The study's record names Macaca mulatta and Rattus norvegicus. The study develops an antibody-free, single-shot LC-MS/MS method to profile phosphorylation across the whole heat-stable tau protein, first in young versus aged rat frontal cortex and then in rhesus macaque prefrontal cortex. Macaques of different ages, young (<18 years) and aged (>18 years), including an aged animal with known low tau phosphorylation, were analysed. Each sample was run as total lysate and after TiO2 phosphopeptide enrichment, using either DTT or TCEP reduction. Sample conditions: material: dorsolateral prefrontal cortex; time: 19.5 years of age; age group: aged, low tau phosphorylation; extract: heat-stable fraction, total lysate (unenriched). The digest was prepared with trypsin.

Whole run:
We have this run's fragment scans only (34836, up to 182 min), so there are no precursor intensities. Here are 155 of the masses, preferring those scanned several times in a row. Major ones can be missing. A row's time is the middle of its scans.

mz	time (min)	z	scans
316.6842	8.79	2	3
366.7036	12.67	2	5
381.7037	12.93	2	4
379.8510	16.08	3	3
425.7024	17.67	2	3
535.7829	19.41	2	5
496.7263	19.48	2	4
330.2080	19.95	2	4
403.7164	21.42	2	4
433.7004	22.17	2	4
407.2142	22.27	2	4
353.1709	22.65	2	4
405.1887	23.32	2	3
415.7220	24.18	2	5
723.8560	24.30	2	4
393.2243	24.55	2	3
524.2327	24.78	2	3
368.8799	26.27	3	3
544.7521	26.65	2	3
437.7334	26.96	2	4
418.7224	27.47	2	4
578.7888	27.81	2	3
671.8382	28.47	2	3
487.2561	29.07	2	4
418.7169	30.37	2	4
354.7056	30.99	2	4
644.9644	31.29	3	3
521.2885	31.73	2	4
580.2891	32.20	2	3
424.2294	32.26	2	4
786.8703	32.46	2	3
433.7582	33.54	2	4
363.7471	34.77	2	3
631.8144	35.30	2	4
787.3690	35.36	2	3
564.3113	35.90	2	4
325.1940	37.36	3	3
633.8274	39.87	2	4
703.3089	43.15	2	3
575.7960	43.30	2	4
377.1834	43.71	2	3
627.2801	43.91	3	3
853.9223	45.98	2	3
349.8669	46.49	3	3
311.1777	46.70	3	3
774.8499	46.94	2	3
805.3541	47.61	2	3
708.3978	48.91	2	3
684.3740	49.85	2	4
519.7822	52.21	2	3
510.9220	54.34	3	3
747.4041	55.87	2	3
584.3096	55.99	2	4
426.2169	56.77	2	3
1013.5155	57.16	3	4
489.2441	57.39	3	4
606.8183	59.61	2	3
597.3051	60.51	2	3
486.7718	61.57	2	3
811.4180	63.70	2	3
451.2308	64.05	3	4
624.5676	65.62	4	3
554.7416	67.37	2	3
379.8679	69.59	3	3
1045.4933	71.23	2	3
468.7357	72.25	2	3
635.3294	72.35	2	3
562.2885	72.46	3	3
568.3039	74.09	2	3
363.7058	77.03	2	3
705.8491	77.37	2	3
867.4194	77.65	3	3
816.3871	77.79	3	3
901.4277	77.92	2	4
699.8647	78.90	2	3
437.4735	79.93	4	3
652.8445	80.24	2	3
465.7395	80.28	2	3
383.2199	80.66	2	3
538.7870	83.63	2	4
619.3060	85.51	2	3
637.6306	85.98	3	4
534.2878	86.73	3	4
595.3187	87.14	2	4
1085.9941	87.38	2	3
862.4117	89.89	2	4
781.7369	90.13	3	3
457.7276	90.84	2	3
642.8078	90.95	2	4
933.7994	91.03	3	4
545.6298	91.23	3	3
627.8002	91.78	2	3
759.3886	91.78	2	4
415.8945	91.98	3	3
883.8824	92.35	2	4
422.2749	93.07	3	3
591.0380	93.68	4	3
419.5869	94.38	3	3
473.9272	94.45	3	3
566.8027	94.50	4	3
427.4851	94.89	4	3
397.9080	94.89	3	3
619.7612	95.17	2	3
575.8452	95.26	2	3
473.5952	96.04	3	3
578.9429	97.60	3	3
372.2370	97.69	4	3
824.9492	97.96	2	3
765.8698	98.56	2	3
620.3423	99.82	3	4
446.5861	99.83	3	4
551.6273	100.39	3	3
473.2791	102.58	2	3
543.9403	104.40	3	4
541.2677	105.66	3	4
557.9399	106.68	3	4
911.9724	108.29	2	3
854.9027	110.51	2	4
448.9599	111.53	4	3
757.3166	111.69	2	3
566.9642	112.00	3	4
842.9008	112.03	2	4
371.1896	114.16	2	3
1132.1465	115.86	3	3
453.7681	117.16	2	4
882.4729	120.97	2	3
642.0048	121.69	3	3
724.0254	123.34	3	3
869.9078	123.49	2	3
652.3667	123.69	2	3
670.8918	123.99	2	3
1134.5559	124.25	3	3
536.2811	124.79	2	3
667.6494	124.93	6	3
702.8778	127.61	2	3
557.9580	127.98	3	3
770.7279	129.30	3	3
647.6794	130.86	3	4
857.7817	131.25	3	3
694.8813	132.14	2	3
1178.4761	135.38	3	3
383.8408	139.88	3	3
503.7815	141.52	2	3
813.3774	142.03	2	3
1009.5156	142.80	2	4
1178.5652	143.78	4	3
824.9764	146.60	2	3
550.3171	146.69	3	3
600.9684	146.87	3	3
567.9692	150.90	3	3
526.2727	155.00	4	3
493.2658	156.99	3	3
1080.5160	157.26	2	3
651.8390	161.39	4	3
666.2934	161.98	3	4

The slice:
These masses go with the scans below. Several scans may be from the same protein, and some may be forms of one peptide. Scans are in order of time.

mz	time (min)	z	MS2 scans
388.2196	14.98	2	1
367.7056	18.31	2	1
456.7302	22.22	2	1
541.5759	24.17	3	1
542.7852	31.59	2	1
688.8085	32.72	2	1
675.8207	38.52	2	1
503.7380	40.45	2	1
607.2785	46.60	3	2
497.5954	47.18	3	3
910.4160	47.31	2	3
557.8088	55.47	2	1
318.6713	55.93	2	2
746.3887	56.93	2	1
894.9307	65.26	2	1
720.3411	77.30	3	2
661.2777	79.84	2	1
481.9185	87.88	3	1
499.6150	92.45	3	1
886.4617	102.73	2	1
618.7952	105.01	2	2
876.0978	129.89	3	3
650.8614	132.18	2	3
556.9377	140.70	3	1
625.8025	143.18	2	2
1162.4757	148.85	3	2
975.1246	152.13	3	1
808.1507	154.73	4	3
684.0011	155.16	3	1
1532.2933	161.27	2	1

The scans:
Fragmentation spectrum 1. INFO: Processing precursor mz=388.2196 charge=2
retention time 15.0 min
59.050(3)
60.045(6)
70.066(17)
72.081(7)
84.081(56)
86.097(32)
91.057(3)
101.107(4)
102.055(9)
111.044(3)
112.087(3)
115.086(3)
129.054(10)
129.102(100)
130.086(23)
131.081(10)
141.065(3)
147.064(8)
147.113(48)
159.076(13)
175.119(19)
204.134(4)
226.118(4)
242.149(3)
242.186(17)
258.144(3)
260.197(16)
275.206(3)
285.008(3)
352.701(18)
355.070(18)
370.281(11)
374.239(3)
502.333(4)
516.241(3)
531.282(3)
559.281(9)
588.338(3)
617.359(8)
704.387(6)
Assignment: ASDKNIK, probability 99%
Source protein: CaM kinase-like vesicle-associated protein (CAMKV, H9FZN0)
Annotated peaks: y1 147.113 | y2 260.197 | y3 374.239 | y4 502.333 | y5 617.359 | y6 704.387 | y6²⁺ 352.701 | b2 159.076 | b5 516.241 | y1-H2O 129.102 | y1-NH3 130.086 | y2-H2O 242.186 | b2-H2O 141.065 | a2 131.081 | immonium S 60.045 | immonium K-NH3 84.081 | immonium L/I 86.097 | immonium K 101.107

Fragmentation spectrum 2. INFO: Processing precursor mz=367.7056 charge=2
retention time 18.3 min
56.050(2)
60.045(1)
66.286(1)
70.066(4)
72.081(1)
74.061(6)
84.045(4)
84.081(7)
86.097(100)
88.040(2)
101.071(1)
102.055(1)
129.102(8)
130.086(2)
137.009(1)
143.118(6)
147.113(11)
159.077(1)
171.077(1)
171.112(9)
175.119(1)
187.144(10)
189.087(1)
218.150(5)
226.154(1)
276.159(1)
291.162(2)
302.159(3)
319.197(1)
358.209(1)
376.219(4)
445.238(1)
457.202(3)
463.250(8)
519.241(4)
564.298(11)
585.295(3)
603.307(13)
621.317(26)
Assignment: LGTSGTAK, probability 99%
Source protein: Protein phosphatase 1 regulatory subunit 1A (EGK_03740, A0A8J8XGA7)
Annotated peaks: y1 147.113 | y2 218.150 | y3 319.197 | y4 376.219 | y5 463.250 | y6 564.298 | y7 621.317 | b2 171.112 | y1-H2O 129.102 | y1-NH3 130.086 | y4-H2O 358.209 | y5-H2O 445.238 | y7-H2O 603.307 | y7-H2O²⁺ 302.159 | a2 143.118 | internal-GT 159.077 | internal-TS-H2O 171.077 | internal-TS 189.087 | immonium S 60.045 | immonium T 74.061 | immonium K-NH3 84.081 | immonium L/I 86.097

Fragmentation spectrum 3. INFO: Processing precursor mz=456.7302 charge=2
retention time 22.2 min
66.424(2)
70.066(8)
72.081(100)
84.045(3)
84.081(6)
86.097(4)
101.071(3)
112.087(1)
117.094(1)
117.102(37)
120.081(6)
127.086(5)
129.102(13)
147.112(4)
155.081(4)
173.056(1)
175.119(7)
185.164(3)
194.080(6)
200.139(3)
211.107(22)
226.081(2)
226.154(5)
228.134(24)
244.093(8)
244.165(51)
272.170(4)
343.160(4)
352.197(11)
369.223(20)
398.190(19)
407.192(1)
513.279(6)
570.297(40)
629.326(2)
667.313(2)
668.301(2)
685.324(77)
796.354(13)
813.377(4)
Assignment: VQDGGSPPR, probability 99%
Source protein: Cadherin domain-containing protein (EGK_16962, G7MVC1)
Annotated peaks: y1 175.119 | y2 272.170 | y3 369.223 | y5 513.279 | y6 570.297 | y7 685.324 | y8 813.377 | y8²⁺ 407.192 | b2 228.134 | b3 343.160 | y3-NH3 352.197 | y7-H2O 667.313 | y7-NH3 668.301 | y8-NH3 796.354 | y8-H2O²⁺ 398.190 | b2-NH3 211.107 | a2 200.139 | internal-DG 173.056 | internal-QD 244.093 | immonium P 70.066 | immonium V 72.081 | immonium Q-NH3 84.045 | immonium Q 101.071 | immonium R-NH3 112.087

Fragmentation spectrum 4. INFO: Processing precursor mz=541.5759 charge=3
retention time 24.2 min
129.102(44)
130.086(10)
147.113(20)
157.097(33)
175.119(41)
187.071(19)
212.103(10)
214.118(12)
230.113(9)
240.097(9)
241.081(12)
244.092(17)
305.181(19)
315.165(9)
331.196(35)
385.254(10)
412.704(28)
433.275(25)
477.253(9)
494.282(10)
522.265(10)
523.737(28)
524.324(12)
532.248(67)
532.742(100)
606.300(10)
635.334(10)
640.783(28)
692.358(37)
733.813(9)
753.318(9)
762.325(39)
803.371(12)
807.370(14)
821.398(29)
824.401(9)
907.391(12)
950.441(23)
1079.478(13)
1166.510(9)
Assignment: VGGEGGSEEEGSDKSAK, probability 75%; alternatively something else, probability 25%
Annotated peaks: y1 147.113 | y3 305.181 | y4 433.275 | y6 635.334 | y7 692.358 | y8 821.398 | y9 950.441 | y10 1079.478 | y11 1166.510 | y13²⁺ 640.783 | y15²⁺ 733.813 | y16²⁺ 762.325 | b2 157.097 | b3 214.118 | y1-NH3 130.086 | y16-H2O²⁺ 753.318 | a2 129.102 | internal-GE 187.071 | internal-GGE 244.092

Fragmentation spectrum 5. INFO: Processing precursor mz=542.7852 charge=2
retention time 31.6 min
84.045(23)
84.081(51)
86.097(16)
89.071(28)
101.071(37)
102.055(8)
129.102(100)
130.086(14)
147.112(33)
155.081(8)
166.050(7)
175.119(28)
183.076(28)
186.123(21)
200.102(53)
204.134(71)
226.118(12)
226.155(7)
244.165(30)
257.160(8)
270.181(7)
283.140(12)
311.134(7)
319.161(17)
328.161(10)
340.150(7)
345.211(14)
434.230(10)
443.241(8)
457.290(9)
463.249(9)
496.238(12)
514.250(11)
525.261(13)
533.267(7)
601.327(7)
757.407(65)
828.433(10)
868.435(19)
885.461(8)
Assignment: AQQPSEVTPK, probability 99%
Source protein: 130 kDa phosphatidylinositol 4,5-biphosphate-dependent ARF1 GTPase-activating protein (EGK_19281, G7N047)
Annotated peaks: y1 147.112 | y2 244.165 | y3 345.211 | y7 757.407 | y8 885.461 | b2 200.102 | b3 328.161 | y1-H2O 129.102 | y1-NH3 130.086 | y2-H2O 226.155 | y8-NH3 868.435 | y8-H2O²⁺ 434.230 | b2-NH3 183.076 | b3-NH3 311.134 | internal-PSEVT 514.250 | immonium E-H2O 84.045 | immonium K-NH3 84.081 | immonium Q 101.071 | immonium E 102.055

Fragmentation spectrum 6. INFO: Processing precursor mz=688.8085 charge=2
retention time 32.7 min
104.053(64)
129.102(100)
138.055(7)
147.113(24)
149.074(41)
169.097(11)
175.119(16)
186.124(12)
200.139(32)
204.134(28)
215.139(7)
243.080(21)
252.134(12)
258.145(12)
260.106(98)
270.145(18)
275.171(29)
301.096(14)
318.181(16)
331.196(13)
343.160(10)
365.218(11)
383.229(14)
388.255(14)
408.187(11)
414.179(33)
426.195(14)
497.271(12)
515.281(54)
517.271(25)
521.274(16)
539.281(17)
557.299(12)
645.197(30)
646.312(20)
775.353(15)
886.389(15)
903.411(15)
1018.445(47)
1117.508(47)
Assignment: MQVDQEEGGQQK, probability 99%
Source protein: Heat shock 70 kDa protein 4L (HSPA4L, A0A1D5R641)
Annotated peaks: y1 147.113 | y2 275.171 | y5 517.271 | y6 646.312 | y7 775.353 | y8 903.411 | y9 1018.445 | y10 1117.508 | b2 260.106 | y1-H2O 129.102 | y2-NH3 258.145 | y8-NH3 886.389 | b2-NH3 243.080 | internal-QVD 343.160 | immonium M 104.053

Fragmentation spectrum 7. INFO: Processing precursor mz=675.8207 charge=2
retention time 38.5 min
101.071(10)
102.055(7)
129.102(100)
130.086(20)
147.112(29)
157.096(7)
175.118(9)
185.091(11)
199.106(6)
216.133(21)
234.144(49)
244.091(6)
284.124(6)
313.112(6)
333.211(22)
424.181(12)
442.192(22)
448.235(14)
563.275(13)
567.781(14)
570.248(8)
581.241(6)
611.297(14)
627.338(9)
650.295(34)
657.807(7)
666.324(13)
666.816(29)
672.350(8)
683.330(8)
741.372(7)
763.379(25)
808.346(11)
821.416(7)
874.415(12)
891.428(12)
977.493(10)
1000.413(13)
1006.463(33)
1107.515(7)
Assignment: ESKDQLSDDVSK, probability 99%
Source protein: Secretogranin-2 (SCG2, F6ZTY9)
Annotated peaks: y1 147.112 | y2 234.144 | y3 333.211 | y4 448.235 | y6 650.295 | y7 763.379 | y8 891.428 | y9 1006.463 | y10²⁺ 567.781 | y11²⁺ 611.297 | y1-H2O 129.102 | y1-NH3 130.086 | y2-H2O 216.133 | y8-NH3 874.415 | b4-H2O 442.192 | b5-H2O 570.248 | b6-H2O 683.330 | b9-H2O 1000.413 | a1 102.055 | parent-H2O²⁺ 666.816 | internal-DQ 244.091 | immonium Q 101.071

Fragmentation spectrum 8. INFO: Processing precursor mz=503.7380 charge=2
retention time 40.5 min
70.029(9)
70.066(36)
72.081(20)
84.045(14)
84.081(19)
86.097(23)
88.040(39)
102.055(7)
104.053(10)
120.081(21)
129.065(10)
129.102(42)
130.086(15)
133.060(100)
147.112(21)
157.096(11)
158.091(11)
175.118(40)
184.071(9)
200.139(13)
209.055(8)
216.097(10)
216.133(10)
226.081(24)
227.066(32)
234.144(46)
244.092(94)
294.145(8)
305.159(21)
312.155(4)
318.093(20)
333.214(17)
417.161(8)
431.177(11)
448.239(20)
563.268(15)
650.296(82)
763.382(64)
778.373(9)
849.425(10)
Compared with scan 7, the neutral mass is about 344.17 Da lighter. The peaks in common include that scan's y1, y2, y3, y4, y6 and y7.
Assignment: DQLSDDVSK, probability 99%
Source protein: Secretogranin-2 (SCG2, F6ZTY9)
Annotated peaks: y1 147.112 | y2 234.144 | y3 333.214 | y4 448.239 | y5 563.268 | y6 650.296 | y7 763.382 | b2 244.092 | y1-H2O 129.102 | y1-NH3 130.086 | y2-H2O 216.133 | b2-H2O 226.081 | b2-NH3 227.066 | a1 88.040 | a2 216.097 | internal-SDD 318.093 | internal-SDDV 417.161 | internal-LSDD 431.177 | immonium V 72.081 | immonium Q-NH3 84.045 | immonium K-NH3 84.081 | immonium L/I 86.097

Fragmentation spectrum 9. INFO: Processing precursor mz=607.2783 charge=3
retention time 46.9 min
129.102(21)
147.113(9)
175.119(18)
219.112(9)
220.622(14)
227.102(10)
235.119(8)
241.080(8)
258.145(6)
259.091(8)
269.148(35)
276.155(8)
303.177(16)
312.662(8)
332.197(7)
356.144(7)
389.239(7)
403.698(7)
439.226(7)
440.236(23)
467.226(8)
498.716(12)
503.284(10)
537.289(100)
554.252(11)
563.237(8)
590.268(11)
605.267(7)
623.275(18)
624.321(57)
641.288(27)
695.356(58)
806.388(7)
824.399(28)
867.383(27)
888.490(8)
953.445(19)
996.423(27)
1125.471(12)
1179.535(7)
Assignment: LSEHSSPEEEASPHQR, probability 99%
Source protein: Protein phosphatase 1 regulatory subunit 1B (PPP1R1B, A0A5F8AVN2)
Annotated peaks: y1 175.119 | y2 303.177 | y3 440.236 | y3²⁺ 220.622 | y4 537.289 | y4²⁺ 269.148 | y5 624.321 | y5²⁺ 312.662 | y6 695.356 | y7 824.399 | y8 953.445 | y10 1179.535 | y10²⁺ 590.268 | b4 467.226 | b5 554.252 | b6 641.288 | b8 867.383 | b9 996.423 | b9²⁺ 498.716 | b10 1125.471 | b10²⁺ 563.237 | y7-H2O 806.388 | y7-H2O²⁺ 403.698 | b6-H2O 623.275 | a4 439.226 | internal-PE 227.102 | internal-PH 235.119 | internal-EE-H2O 241.080 | internal-EE 259.091 | internal-PEE 356.144

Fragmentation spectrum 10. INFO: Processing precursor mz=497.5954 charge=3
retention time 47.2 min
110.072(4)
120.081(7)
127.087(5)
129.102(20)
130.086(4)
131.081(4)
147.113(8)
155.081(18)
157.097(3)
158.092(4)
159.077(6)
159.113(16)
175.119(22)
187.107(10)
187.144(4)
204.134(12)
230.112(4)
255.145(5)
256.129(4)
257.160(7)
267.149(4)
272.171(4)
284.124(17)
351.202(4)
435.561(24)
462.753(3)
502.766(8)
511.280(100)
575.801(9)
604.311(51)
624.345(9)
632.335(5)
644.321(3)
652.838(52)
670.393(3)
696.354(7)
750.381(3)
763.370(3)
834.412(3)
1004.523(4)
Assignment: VSPGEPGSRPSPAPR, probability 99%
Source protein: FERM, ARHGEF and pleckstrin domain-containing protein 1 (FARP1, G7NJI7)
Annotated peaks: y1 175.119 | y2 272.171 | y6 624.345 | y9²⁺ 462.753 | y10²⁺ 511.280 | y11²⁺ 575.801 | y12²⁺ 604.311 | y13²⁺ 652.838 | y13³⁺ 435.561 | y14²⁺ 696.354 | b2 187.107 | y1-NH3 158.092 | y2-NH3 255.145 | y10-NH3 1004.523 | y10-NH3²⁺ 502.766 | y13-NH3²⁺ 644.321 | a2 159.113 | internal-PG-CO 127.087 | internal-PG 155.081 | internal-SPA 256.129 | internal-PGE 284.124

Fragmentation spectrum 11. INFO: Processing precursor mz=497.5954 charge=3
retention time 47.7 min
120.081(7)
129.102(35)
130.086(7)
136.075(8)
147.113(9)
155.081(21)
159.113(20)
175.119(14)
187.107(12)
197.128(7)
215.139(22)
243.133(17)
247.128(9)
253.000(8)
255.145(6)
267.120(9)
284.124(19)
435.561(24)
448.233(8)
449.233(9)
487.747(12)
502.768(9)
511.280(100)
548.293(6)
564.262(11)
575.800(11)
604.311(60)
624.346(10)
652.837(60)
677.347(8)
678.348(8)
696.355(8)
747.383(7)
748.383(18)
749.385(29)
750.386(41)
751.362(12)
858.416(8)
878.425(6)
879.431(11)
Same precursor as scan 10. Shared peaks include that scan's y1, y6, y10²⁺, y11²⁺, y12²⁺, y13²⁺, y13³⁺ and y14²⁺.
Assignment: VSPGEPGSRPSPAPR, probability 99%
Source protein: FERM, ARHGEF and pleckstrin domain-containing protein 1 (FARP1, G7NJI7)
Annotated peaks: y1 175.119 | y6 624.346 | y10²⁺ 511.280 | y11²⁺ 575.800 | y12²⁺ 604.311 | y13²⁺ 652.837 | y13³⁺ 435.561 | y14²⁺ 696.355 | b2 187.107 | y2-NH3 255.145 | y10-NH3²⁺ 502.768 | a2 159.113 | internal-PG 155.081 | internal-PGE 284.124

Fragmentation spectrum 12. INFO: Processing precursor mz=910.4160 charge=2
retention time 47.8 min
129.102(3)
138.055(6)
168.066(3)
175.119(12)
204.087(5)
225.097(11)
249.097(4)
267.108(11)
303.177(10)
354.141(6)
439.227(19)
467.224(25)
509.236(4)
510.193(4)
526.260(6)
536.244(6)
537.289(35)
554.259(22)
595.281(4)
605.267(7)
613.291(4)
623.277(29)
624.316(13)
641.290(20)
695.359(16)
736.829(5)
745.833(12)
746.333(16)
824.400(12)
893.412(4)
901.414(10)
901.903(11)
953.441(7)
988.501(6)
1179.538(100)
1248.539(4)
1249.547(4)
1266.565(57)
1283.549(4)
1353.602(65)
Same neutral mass as scan 9, at another charge. Shared peaks include that scan's y1, y2, y4, y5, y6, y7, y8 and y10.
Assignment: LSEHSSPEEEASPHQR, probability 99%
Source protein: Protein phosphatase 1 regulatory subunit 1B (PPP1R1B, A0A5F8AVN2)
Annotated peaks: y1 175.119 | y2 303.177 | y4 537.289 | y5 624.316 | y6 695.359 | y7 824.400 | y8 953.441 | y10 1179.538 | y11 1266.565 | y12 1353.602 | y13²⁺ 745.833 | b4 467.224 | b5 554.259 | b6 641.290 | b12 1283.549 | y11-NH3 1249.547 | y13-H2O²⁺ 736.829 | b5-H2O 536.244 | b6-H2O 623.277 | a4 439.227 | a5 526.260 | a6 613.291 | parent-H2O²⁺ 901.414 | parent-NH3²⁺ 901.903 | internal-HS 225.097 | internal-EH-H2O 249.097 | internal-EH 267.108 | internal-SEH 354.141 | y13²⁺ M+1 746.333

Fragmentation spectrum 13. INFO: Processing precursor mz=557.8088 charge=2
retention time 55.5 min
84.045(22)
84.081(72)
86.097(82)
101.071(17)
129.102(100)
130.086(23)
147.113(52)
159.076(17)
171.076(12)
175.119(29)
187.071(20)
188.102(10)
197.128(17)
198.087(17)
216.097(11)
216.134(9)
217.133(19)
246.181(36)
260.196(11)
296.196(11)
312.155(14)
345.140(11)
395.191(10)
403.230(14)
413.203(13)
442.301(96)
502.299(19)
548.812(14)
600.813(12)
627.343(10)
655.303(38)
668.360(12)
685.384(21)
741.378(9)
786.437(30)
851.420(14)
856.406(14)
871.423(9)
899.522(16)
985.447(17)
Assignment: QSLTQDPVVK, probability 99%
Source protein: Heat shock 70 kDa protein 4L (HSPA4L, A0A1D5R641)
Annotated peaks: y1 147.113 | y2 246.181 | y4 442.301 | y6 685.384 | y7 786.437 | y8 899.522 | b2 216.097 | y1-H2O 129.102 | y1-NH3 130.086 | y6-NH3 668.360 | b2-H2O 198.087 | b3-NH3 312.155 | b4-NH3 413.203 | b6-H2O 655.303 | b8-H2O 851.420 | a1 101.071 | a2 188.102 | internal-PV 197.128 | internal-PVV 296.196 | internal-TQD 345.140 | immonium Q-NH3 84.045 | immonium K-NH3 84.081 | immonium L/I 86.097

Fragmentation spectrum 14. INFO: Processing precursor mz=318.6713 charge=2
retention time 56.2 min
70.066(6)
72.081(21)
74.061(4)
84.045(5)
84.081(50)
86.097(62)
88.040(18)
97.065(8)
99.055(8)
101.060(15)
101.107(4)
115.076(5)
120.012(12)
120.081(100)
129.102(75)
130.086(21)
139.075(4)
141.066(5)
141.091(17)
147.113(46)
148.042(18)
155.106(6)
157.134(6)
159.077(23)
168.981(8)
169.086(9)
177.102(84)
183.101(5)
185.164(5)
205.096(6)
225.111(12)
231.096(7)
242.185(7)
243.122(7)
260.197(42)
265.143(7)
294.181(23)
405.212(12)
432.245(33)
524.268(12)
Assignment: none found

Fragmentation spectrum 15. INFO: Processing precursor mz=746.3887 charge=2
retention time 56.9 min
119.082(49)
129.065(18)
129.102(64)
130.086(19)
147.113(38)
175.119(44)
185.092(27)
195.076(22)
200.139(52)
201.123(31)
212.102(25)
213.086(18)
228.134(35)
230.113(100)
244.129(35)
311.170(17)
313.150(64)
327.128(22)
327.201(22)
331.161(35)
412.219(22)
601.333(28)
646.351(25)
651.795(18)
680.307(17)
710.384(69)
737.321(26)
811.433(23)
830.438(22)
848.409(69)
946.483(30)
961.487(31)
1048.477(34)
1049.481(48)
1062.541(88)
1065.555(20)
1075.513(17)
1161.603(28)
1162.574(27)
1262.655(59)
Assignment: TQTVTISDNTNAVK, probability 99%
Source protein: Protein 4.1 (EPB41, F6W871)
Annotated peaks: y1 147.113 | y6 646.351 | y8 848.409 | y9 961.487 | y10 1062.541 | y11 1161.603 | y12 1262.655 | b2 230.113 | b3 331.161 | y1-H2O 129.102 | y1-NH3 130.086 | b2-H2O 212.102 | b2-NH3 213.086 | b3-H2O 313.150 | b4-H2O 412.219 | internal-TV 201.123

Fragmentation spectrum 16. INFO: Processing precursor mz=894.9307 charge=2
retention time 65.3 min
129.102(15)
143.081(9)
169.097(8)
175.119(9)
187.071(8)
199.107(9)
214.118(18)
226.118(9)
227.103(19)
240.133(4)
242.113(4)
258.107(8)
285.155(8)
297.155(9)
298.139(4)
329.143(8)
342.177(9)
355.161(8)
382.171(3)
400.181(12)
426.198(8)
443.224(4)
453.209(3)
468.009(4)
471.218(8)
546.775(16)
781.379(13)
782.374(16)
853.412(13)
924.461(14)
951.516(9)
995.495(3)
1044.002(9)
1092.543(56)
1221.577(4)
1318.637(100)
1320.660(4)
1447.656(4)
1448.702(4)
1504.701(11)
Assignment: AAAAGEPEPAAASSSFQAR, probability 99%
Source protein: Multiple C2 and transmembrane domain-containing protein 1 (MCTP1, F6PR89)
Annotated peaks: y1 175.119 | y7 782.374 | y8 853.412 | y9 924.461 | y10 995.495 | y11 1092.543 | y11²⁺ 546.775 | y12 1221.577 | y13 1318.637 | y15 1504.701 | b2 143.081 | b3 214.118 | b4 285.155 | b5 342.177 | b6 471.218 | b6-H2O 453.209 | a6 443.224 | internal-PA 169.097 | internal-GE 187.071 | internal-EP-CO 199.107 | internal-EP 227.103 | internal-PAA 240.133 | internal-AGE 258.107 | internal-EPA 298.139 | internal-AAGE 329.143 | internal-AGEP 355.161

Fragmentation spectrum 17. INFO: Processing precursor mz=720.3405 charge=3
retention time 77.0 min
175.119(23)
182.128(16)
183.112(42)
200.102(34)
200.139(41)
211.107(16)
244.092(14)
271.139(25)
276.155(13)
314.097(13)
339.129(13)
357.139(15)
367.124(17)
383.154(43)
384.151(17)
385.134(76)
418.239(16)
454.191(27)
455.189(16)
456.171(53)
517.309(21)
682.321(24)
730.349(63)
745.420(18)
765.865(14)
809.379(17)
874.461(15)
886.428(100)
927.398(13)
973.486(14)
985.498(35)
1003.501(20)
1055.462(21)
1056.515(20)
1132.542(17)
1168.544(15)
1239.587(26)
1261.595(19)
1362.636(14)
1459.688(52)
Assignment: QVDGAASAPTEEEEEVVKDR, probability 99%
Source protein: FERM, ARHGEF and pleckstrin domain-containing protein 1 (FARP1, G7NJI7)
Annotated peaks: y1 175.119 | y3 418.239 | y4 517.309 | y6 745.420 | y7 874.461 | y8 1003.501 | y9 1132.542 | y10 1261.595 | y11 1362.636 | y12 1459.688 | y12²⁺ 730.349 | y13²⁺ 765.865 | y14²⁺ 809.379 | y8-H2O 985.498 | b2-NH3 211.107 | b4-NH3 383.154 | b5-NH3 454.191 | b8-H2O 682.321 | a2 200.139 | internal-GAA 200.102 | internal-DGA 244.092

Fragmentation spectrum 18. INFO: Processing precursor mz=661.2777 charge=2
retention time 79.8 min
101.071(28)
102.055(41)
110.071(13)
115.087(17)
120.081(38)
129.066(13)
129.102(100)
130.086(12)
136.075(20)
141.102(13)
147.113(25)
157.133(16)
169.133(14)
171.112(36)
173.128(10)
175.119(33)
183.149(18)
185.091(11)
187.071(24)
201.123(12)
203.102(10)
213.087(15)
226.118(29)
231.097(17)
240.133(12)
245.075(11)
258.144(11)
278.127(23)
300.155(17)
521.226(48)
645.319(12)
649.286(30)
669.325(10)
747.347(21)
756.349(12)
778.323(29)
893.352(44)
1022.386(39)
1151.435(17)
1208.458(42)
Assignment: unassigned

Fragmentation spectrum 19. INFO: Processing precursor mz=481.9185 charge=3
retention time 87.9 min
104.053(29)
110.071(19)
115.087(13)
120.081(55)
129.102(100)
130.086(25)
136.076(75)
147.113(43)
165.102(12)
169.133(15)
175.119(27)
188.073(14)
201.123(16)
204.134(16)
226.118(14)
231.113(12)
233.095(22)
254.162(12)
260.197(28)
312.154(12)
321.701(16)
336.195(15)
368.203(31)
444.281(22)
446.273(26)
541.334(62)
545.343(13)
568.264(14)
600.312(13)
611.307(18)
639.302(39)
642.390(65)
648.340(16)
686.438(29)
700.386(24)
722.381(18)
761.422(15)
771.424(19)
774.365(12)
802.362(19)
Assignment: RPNPCAYTPPSLK, probability 99%
Source protein: Protein phosphatase 1 regulatory subunit 1B (PPP1R1B, A0A5F8AVN2)
Annotated peaks: y1 147.113 | y2 260.197 | y4 444.281 | y5 541.334 | b2 254.162 | b3 368.203 | b5 568.264 | b6 639.302 | b7 802.362 | y1-H2O 129.102 | y1-NH3 130.086 | a6 611.307 | internal-SL 201.123 | immonium Y 136.076

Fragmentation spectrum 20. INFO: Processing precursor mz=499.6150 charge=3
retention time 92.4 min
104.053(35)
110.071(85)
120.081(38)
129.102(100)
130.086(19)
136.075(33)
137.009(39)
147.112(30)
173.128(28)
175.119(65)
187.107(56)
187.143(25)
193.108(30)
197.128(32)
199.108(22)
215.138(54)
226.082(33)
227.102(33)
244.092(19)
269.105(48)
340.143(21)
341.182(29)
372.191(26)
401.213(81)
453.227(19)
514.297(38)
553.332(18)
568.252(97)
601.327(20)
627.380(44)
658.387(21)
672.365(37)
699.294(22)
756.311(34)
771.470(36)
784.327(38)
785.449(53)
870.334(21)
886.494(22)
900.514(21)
Assignment: ELSTPDKVLIPER, probability 90%
Source protein: Pleckstrin homology domain containing A6 (PLEKHA6, A0A5F7ZHU8)
Annotated peaks: y1 175.119 | y3 401.213 | y4 514.297 | y5 627.380 | a2 215.138

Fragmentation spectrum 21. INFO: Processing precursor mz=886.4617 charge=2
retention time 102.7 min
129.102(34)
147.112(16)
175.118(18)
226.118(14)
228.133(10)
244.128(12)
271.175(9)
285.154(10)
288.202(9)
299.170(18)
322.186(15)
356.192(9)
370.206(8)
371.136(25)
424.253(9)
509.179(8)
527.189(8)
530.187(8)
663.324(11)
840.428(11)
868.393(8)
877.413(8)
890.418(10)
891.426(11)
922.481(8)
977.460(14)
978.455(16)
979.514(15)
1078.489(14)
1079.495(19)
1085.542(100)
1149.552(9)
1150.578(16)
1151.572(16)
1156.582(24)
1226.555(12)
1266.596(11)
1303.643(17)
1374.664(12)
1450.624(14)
Assignment: LGGAVAFAPPEVSTEQAK, probability 99%
Source protein: non-specific serine/threonine protein kinase (AAK1, A0A1D5Q520)
Annotated peaks: y1 147.112 | y6 663.324 | y8 891.426 | y10 1085.542 | y11 1156.582 | y12 1303.643 | y13 1374.664 | b3 228.133 | b4 299.170 | y1-H2O 129.102 | a4 271.175 | internal-GGAV 285.154

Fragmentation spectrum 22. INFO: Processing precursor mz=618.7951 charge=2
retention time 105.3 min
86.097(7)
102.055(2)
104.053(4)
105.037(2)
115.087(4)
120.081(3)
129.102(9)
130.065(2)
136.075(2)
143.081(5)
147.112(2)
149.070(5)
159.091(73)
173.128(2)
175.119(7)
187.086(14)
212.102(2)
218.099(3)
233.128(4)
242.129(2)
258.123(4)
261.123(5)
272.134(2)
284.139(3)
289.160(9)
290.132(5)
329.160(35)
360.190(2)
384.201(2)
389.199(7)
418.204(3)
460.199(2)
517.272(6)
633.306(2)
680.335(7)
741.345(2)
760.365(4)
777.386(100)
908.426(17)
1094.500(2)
Assignment: AAWMPYVENR, probability 99%
Source protein: Secretogranin-2 (SCG2, F6ZTY9)
Annotated peaks: y1 175.119 | y2 289.160 | y3 418.204 | y4 517.272 | y5 680.335 | y6 777.386 | y6²⁺ 389.199 | y7 908.426 | y8 1094.500 | b2 143.081 | b3 329.160 | b4 460.199 | y2-NH3 272.134 | y6-NH3 760.365 | a2 115.087 | internal-PY-CO 233.128 | internal-AW 258.123 | internal-PY 261.123 | internal-PYV 360.190 | immonium E 102.055 | immonium M 104.053 | immonium Y 136.075 | immonium W 159.091

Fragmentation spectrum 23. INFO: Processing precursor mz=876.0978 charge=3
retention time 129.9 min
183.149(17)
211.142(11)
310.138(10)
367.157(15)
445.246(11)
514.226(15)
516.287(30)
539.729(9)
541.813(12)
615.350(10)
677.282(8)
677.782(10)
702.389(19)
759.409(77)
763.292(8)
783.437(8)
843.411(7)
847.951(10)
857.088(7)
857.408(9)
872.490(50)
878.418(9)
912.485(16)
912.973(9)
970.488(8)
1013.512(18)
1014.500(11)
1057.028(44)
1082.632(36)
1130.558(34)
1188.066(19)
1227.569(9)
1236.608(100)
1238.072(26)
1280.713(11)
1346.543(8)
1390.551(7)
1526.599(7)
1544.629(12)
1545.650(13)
Assignment: GPPDFSSDEEREPTPILGSVAAAAGR, probability 99%
Source protein: Thymopoietin (TMPO, F7HAU0)
Annotated peaks: y5 445.246 | y6 516.287 | y7 615.350 | y8 702.389 | y9 759.409 | y10 872.490 | y12 1082.632 | y12²⁺ 541.813 | y14 1280.713 | y16²⁺ 783.437 | y17²⁺ 847.951 | y18²⁺ 912.485 | y20²⁺ 1013.512 | y21²⁺ 1057.028 | y22²⁺ 1130.558 | y23²⁺ 1188.066 | y24²⁺ 1236.608 | y25³⁺ 857.088 | b4 367.157 | b5 514.226 | b12 1346.543 | b14 1544.629 | y24-H2O²⁺ 1227.569 | internal-PI-CO 183.149 | internal-PI 211.142 | internal-PPD 310.138

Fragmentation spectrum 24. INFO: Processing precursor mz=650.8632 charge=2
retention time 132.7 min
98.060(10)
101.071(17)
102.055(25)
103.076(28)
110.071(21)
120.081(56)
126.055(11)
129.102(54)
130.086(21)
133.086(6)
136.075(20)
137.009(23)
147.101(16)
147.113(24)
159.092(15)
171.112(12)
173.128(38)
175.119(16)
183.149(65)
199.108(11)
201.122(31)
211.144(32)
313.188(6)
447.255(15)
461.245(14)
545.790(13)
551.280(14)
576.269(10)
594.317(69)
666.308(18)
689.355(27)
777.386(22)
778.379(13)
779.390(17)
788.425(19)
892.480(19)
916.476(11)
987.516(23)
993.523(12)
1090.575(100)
Assignment: LPPTLLDQFEK, probability 99%
Source protein: DLG associated protein 3 (DLGAP3, F7ATM3)
Annotated peaks: y1 147.113 | y4 551.280 | y5 666.308 | y6 779.390 | y7 892.480 | y8 993.523 | y9 1090.575 | y9²⁺ 545.790 | y10²⁺ 594.317 | b2 211.144 | y1-H2O 129.102 | y1-NH3 130.086 | a2 183.149 | internal-PT-CO 171.112 | internal-PT 199.108 | immonium Q 101.071 | immonium E 102.055 | immonium F 120.081

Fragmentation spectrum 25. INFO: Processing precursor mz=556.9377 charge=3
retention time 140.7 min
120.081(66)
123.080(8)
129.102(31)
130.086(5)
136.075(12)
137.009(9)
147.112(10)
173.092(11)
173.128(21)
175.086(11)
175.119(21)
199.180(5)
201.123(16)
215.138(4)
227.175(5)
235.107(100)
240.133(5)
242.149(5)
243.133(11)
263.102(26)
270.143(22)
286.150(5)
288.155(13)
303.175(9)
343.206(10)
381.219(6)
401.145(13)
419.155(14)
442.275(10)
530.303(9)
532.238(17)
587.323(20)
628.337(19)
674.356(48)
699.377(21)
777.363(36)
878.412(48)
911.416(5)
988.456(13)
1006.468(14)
Assignment: DFSSIIQTCSGNIQR, probability 99%
Source protein: Syntaxin-12 (EGK_00447, G7MHZ1)
Annotated peaks: y1 175.119 | y2 303.175 | y4 530.303 | y5 587.323 | y6 674.356 | y7 777.363 | y8 878.412 | y9 1006.468 | b2 263.102 | y2-NH3 286.150 | y9-H2O 988.456 | b4-H2O 419.155 | b5-H2O 532.238 | a2 235.107 | internal-SI-CO 173.128 | internal-II-CO 199.180 | internal-SI 201.123 | internal-II 227.175 | internal-IQ 242.149 | internal-SSI-H2O 270.143 | internal-SSI 288.155 | immonium F 120.081

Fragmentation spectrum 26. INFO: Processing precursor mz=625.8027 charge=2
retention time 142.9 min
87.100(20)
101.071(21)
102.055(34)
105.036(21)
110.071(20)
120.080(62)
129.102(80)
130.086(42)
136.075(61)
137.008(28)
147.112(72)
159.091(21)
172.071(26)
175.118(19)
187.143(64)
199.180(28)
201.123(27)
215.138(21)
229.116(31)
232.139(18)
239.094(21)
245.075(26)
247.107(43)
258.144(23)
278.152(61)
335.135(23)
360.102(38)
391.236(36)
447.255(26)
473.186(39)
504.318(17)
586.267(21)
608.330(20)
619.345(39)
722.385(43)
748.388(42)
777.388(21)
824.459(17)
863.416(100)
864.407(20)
Assignment: (pyro)-QYLDEDLLMK, probability 99%
Source protein: Secretogranin-2 (SCG2, F6ZTY9)
Annotated peaks: y1 147.112 | y2 278.152 | y3 391.236 | y4 504.318 | y5 619.345 | y6 748.388 | y7 863.416 | y1-H2O 129.102 | y1-NH3 130.086 | a2 247.107 | internal-DED 360.102 | internal-LDED 473.186 | immonium Q 101.071 | immonium E 102.055 | immonium Y 136.075

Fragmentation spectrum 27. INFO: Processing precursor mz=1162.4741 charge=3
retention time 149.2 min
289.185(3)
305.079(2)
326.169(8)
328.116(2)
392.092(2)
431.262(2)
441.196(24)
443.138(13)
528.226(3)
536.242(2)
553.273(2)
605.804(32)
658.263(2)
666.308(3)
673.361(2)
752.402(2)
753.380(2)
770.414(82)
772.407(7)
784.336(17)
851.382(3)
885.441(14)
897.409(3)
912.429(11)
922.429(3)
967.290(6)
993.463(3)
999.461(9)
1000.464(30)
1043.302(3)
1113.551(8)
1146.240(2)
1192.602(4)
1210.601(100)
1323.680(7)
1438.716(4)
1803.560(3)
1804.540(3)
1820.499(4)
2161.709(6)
Assignment: unassigned

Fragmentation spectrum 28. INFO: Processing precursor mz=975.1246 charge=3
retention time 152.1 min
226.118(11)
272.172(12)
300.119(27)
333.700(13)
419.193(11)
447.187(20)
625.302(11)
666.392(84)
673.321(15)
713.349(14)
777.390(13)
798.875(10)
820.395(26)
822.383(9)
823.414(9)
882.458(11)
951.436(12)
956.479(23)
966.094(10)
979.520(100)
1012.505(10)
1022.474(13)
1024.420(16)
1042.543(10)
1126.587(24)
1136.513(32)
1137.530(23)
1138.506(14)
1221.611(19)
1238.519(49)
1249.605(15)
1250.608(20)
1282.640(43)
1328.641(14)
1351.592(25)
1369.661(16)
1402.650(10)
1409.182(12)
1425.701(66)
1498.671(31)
Assignment: KTSFDQDSDVDIFPSDFPSEPPSLPR, probability 90%
Source protein: DNA topoisomerase 2 (TOP2B, F7E563)
Annotated peaks: y2 272.172 | y6 666.392 | y6²⁺ 333.700 | y8 882.458 | y9 979.520 | y10 1126.587 | y12 1328.641 | y13 1425.701 | y13²⁺ 713.349 | b9 1024.420 | b11 1238.519 | b12 1351.592 | b13 1498.671 | internal-PSD 300.119 | internal-FPSD 447.187

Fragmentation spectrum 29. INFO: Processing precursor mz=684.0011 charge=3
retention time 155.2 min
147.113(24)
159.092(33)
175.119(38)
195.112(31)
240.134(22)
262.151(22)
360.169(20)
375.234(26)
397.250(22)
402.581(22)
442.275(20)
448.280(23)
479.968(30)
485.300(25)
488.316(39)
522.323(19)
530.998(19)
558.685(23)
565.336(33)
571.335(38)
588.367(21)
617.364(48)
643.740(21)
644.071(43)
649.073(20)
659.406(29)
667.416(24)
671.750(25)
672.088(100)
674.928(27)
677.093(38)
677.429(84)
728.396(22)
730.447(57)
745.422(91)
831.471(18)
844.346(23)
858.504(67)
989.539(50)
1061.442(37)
Assignment: KAC(cam)PC(cam)ASSAQMLQELLSR, probability 99%
Source protein: Tenascin-R (TNR, F6QQZ0)
Annotated peaks: y1 175.119 | y2 262.151 | y3 375.234 | y4 488.316 | y5 617.364 | y6 745.422 | y7 858.504 | y8 989.539 | b3 360.169 | b10 1061.442 | y6-NH3 728.396 | b8-H2O 844.346

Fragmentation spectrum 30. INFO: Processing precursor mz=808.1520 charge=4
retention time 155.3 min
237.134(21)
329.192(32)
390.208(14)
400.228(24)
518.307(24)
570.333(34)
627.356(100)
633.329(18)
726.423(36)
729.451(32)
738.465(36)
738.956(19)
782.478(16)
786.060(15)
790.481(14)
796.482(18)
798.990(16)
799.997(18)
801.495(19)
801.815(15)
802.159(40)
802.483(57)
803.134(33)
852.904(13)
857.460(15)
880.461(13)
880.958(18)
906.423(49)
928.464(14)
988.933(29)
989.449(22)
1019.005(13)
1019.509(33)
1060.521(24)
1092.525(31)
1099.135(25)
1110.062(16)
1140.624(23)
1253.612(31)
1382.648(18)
Assignment: unidentified

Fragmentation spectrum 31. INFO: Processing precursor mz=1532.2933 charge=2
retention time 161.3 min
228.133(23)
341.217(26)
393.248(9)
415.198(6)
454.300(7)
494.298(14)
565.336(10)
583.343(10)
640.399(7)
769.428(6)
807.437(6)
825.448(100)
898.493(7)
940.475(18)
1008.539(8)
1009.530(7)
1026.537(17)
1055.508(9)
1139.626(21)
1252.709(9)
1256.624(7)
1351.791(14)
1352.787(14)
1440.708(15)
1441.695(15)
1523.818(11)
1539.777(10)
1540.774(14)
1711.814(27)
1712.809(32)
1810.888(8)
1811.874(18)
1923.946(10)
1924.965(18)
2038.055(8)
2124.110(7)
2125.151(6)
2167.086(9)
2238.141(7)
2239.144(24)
Assignment: NIILEEGKEILVGDVGQ(deam)TVDDPYATFVK, probability 80%; alternatively something else, probability 20%
Source protein: Cofilin 1 (CFL1, A0A1D5RAM4), if the peptide is right
Annotated peaks: y3 393.248 | y4 494.298 | y5 565.336 | y7 825.448 | y8 940.475 | y9 1055.508 | y13 1441.695 | y14 1540.774 | y16 1712.809 | y17 1811.874 | y18 1924.965 | y19 2038.055 | y20 2167.086 | b2 228.133 | b3 341.217 | b4 454.300 | b5 583.343 | b9 1026.537 | b10 1139.626 | b11 1252.709 | b12 1351.791 | b14 1523.818 | b20 2124.110 | b21 2239.144 | y7-H2O 807.437 | b9-H2O 1008.539 | b9-NH3 1009.530 | b12 M+1 1352.787

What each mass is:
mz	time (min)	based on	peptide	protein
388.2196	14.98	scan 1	ASDKNIK	CAMKV
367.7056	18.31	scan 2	LGTSGTAK	Protein phosphatase 1 regulatory subunit 1A (A0A8J8XGA7)
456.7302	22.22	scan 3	VQDGGSPPR	Cadherin domain-containing protein (G7MVC1)
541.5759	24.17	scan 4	VGGEGGSEEEGSDKSAK (uncertain)	-
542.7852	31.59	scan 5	AQQPSEVTPK	130 kDa phosphatidylinositol 4,5-biphosphate-dependent ARF1 GTPase-activating protein (G7N047)
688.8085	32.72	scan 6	MQVDQEEGGQQK	HSPA4L
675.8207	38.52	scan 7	ESKDQLSDDVSK	SCG2
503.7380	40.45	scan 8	DQLSDDVSK	SCG2
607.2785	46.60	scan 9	LSEHSSPEEEASPHQR	PPP1R1B
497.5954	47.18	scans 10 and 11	VSPGEPGSRPSPAPR	FARP1
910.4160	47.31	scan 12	LSEHSSPEEEASPHQR	PPP1R1B
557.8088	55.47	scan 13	QSLTQDPVVK	HSPA4L
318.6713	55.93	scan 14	not assigned	-
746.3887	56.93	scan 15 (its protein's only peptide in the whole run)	TQTVTISDNTNAVK	EPB41 (rests on one peptide)
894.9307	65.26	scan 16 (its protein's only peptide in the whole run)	AAAAGEPEPAAASSSFQAR	MCTP1 (rests on one peptide)
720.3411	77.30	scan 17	QVDGAASAPTEEEEEVVKDR	FARP1
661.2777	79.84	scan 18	not assigned	-
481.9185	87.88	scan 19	RPNPCAYTPPSLK	PPP1R1B
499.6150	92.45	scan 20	ELSTPDKVLIPER	PLEKHA6
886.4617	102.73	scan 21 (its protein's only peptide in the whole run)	LGGAVAFAPPEVSTEQAK	AAK1 (rests on one peptide)
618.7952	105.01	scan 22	AAWMPYVENR	SCG2
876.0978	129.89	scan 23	GPPDFSSDEEREPTPILGSVAAAAGR	TMPO
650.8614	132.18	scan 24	LPPTLLDQFEK	DLGAP3
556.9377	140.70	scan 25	DFSSIIQTCSGNIQR	Syntaxin-12 (G7MHZ1)
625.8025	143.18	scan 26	(pyro)-QYLDEDLLMK	SCG2
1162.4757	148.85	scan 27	not assigned	-
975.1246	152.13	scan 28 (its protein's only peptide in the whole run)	KTSFDQDSDVDIFPSDFPSEPPSLPR	TOP2B (rests on one peptide)
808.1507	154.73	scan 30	not assigned	-
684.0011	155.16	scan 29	KAC(cam)PC(cam)ASSAQMLQELLSR	TNR
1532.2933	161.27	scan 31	NIILEEGKEILVGDVGQ(deam)TVDDPYATFVK (uncertain)	CFL1, if the peptide is right

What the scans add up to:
- Scans 6 and 13: 2 peptides of Heat shock 70 kDa protein 4L (HSPA4L, A0A1D5R641). These scans cover residues 529-540 and 759-768 of its 840 residues.
- Scans 7, 8, 22 and 26: 4 peptides of Secretogranin-2 (SCG2, F6ZTY9). These scans cover residues 298-309, 481-490 and 583-592 of its 617 residues.
- Scans 9, 12 and 19: 2 peptides of Protein phosphatase 1 regulatory subunit 1B (PPP1R1B, A0A5F8AVN2). These scans cover residues 104-119 and 131-143 of its 433 residues.
- Scans 10, 11 and 17: 2 peptides of FERM, ARHGEF and pleckstrin domain-containing protein 1 (FARP1, G7NJI7). These scans cover residues 417-431 and 438-457 of its 1044 residues.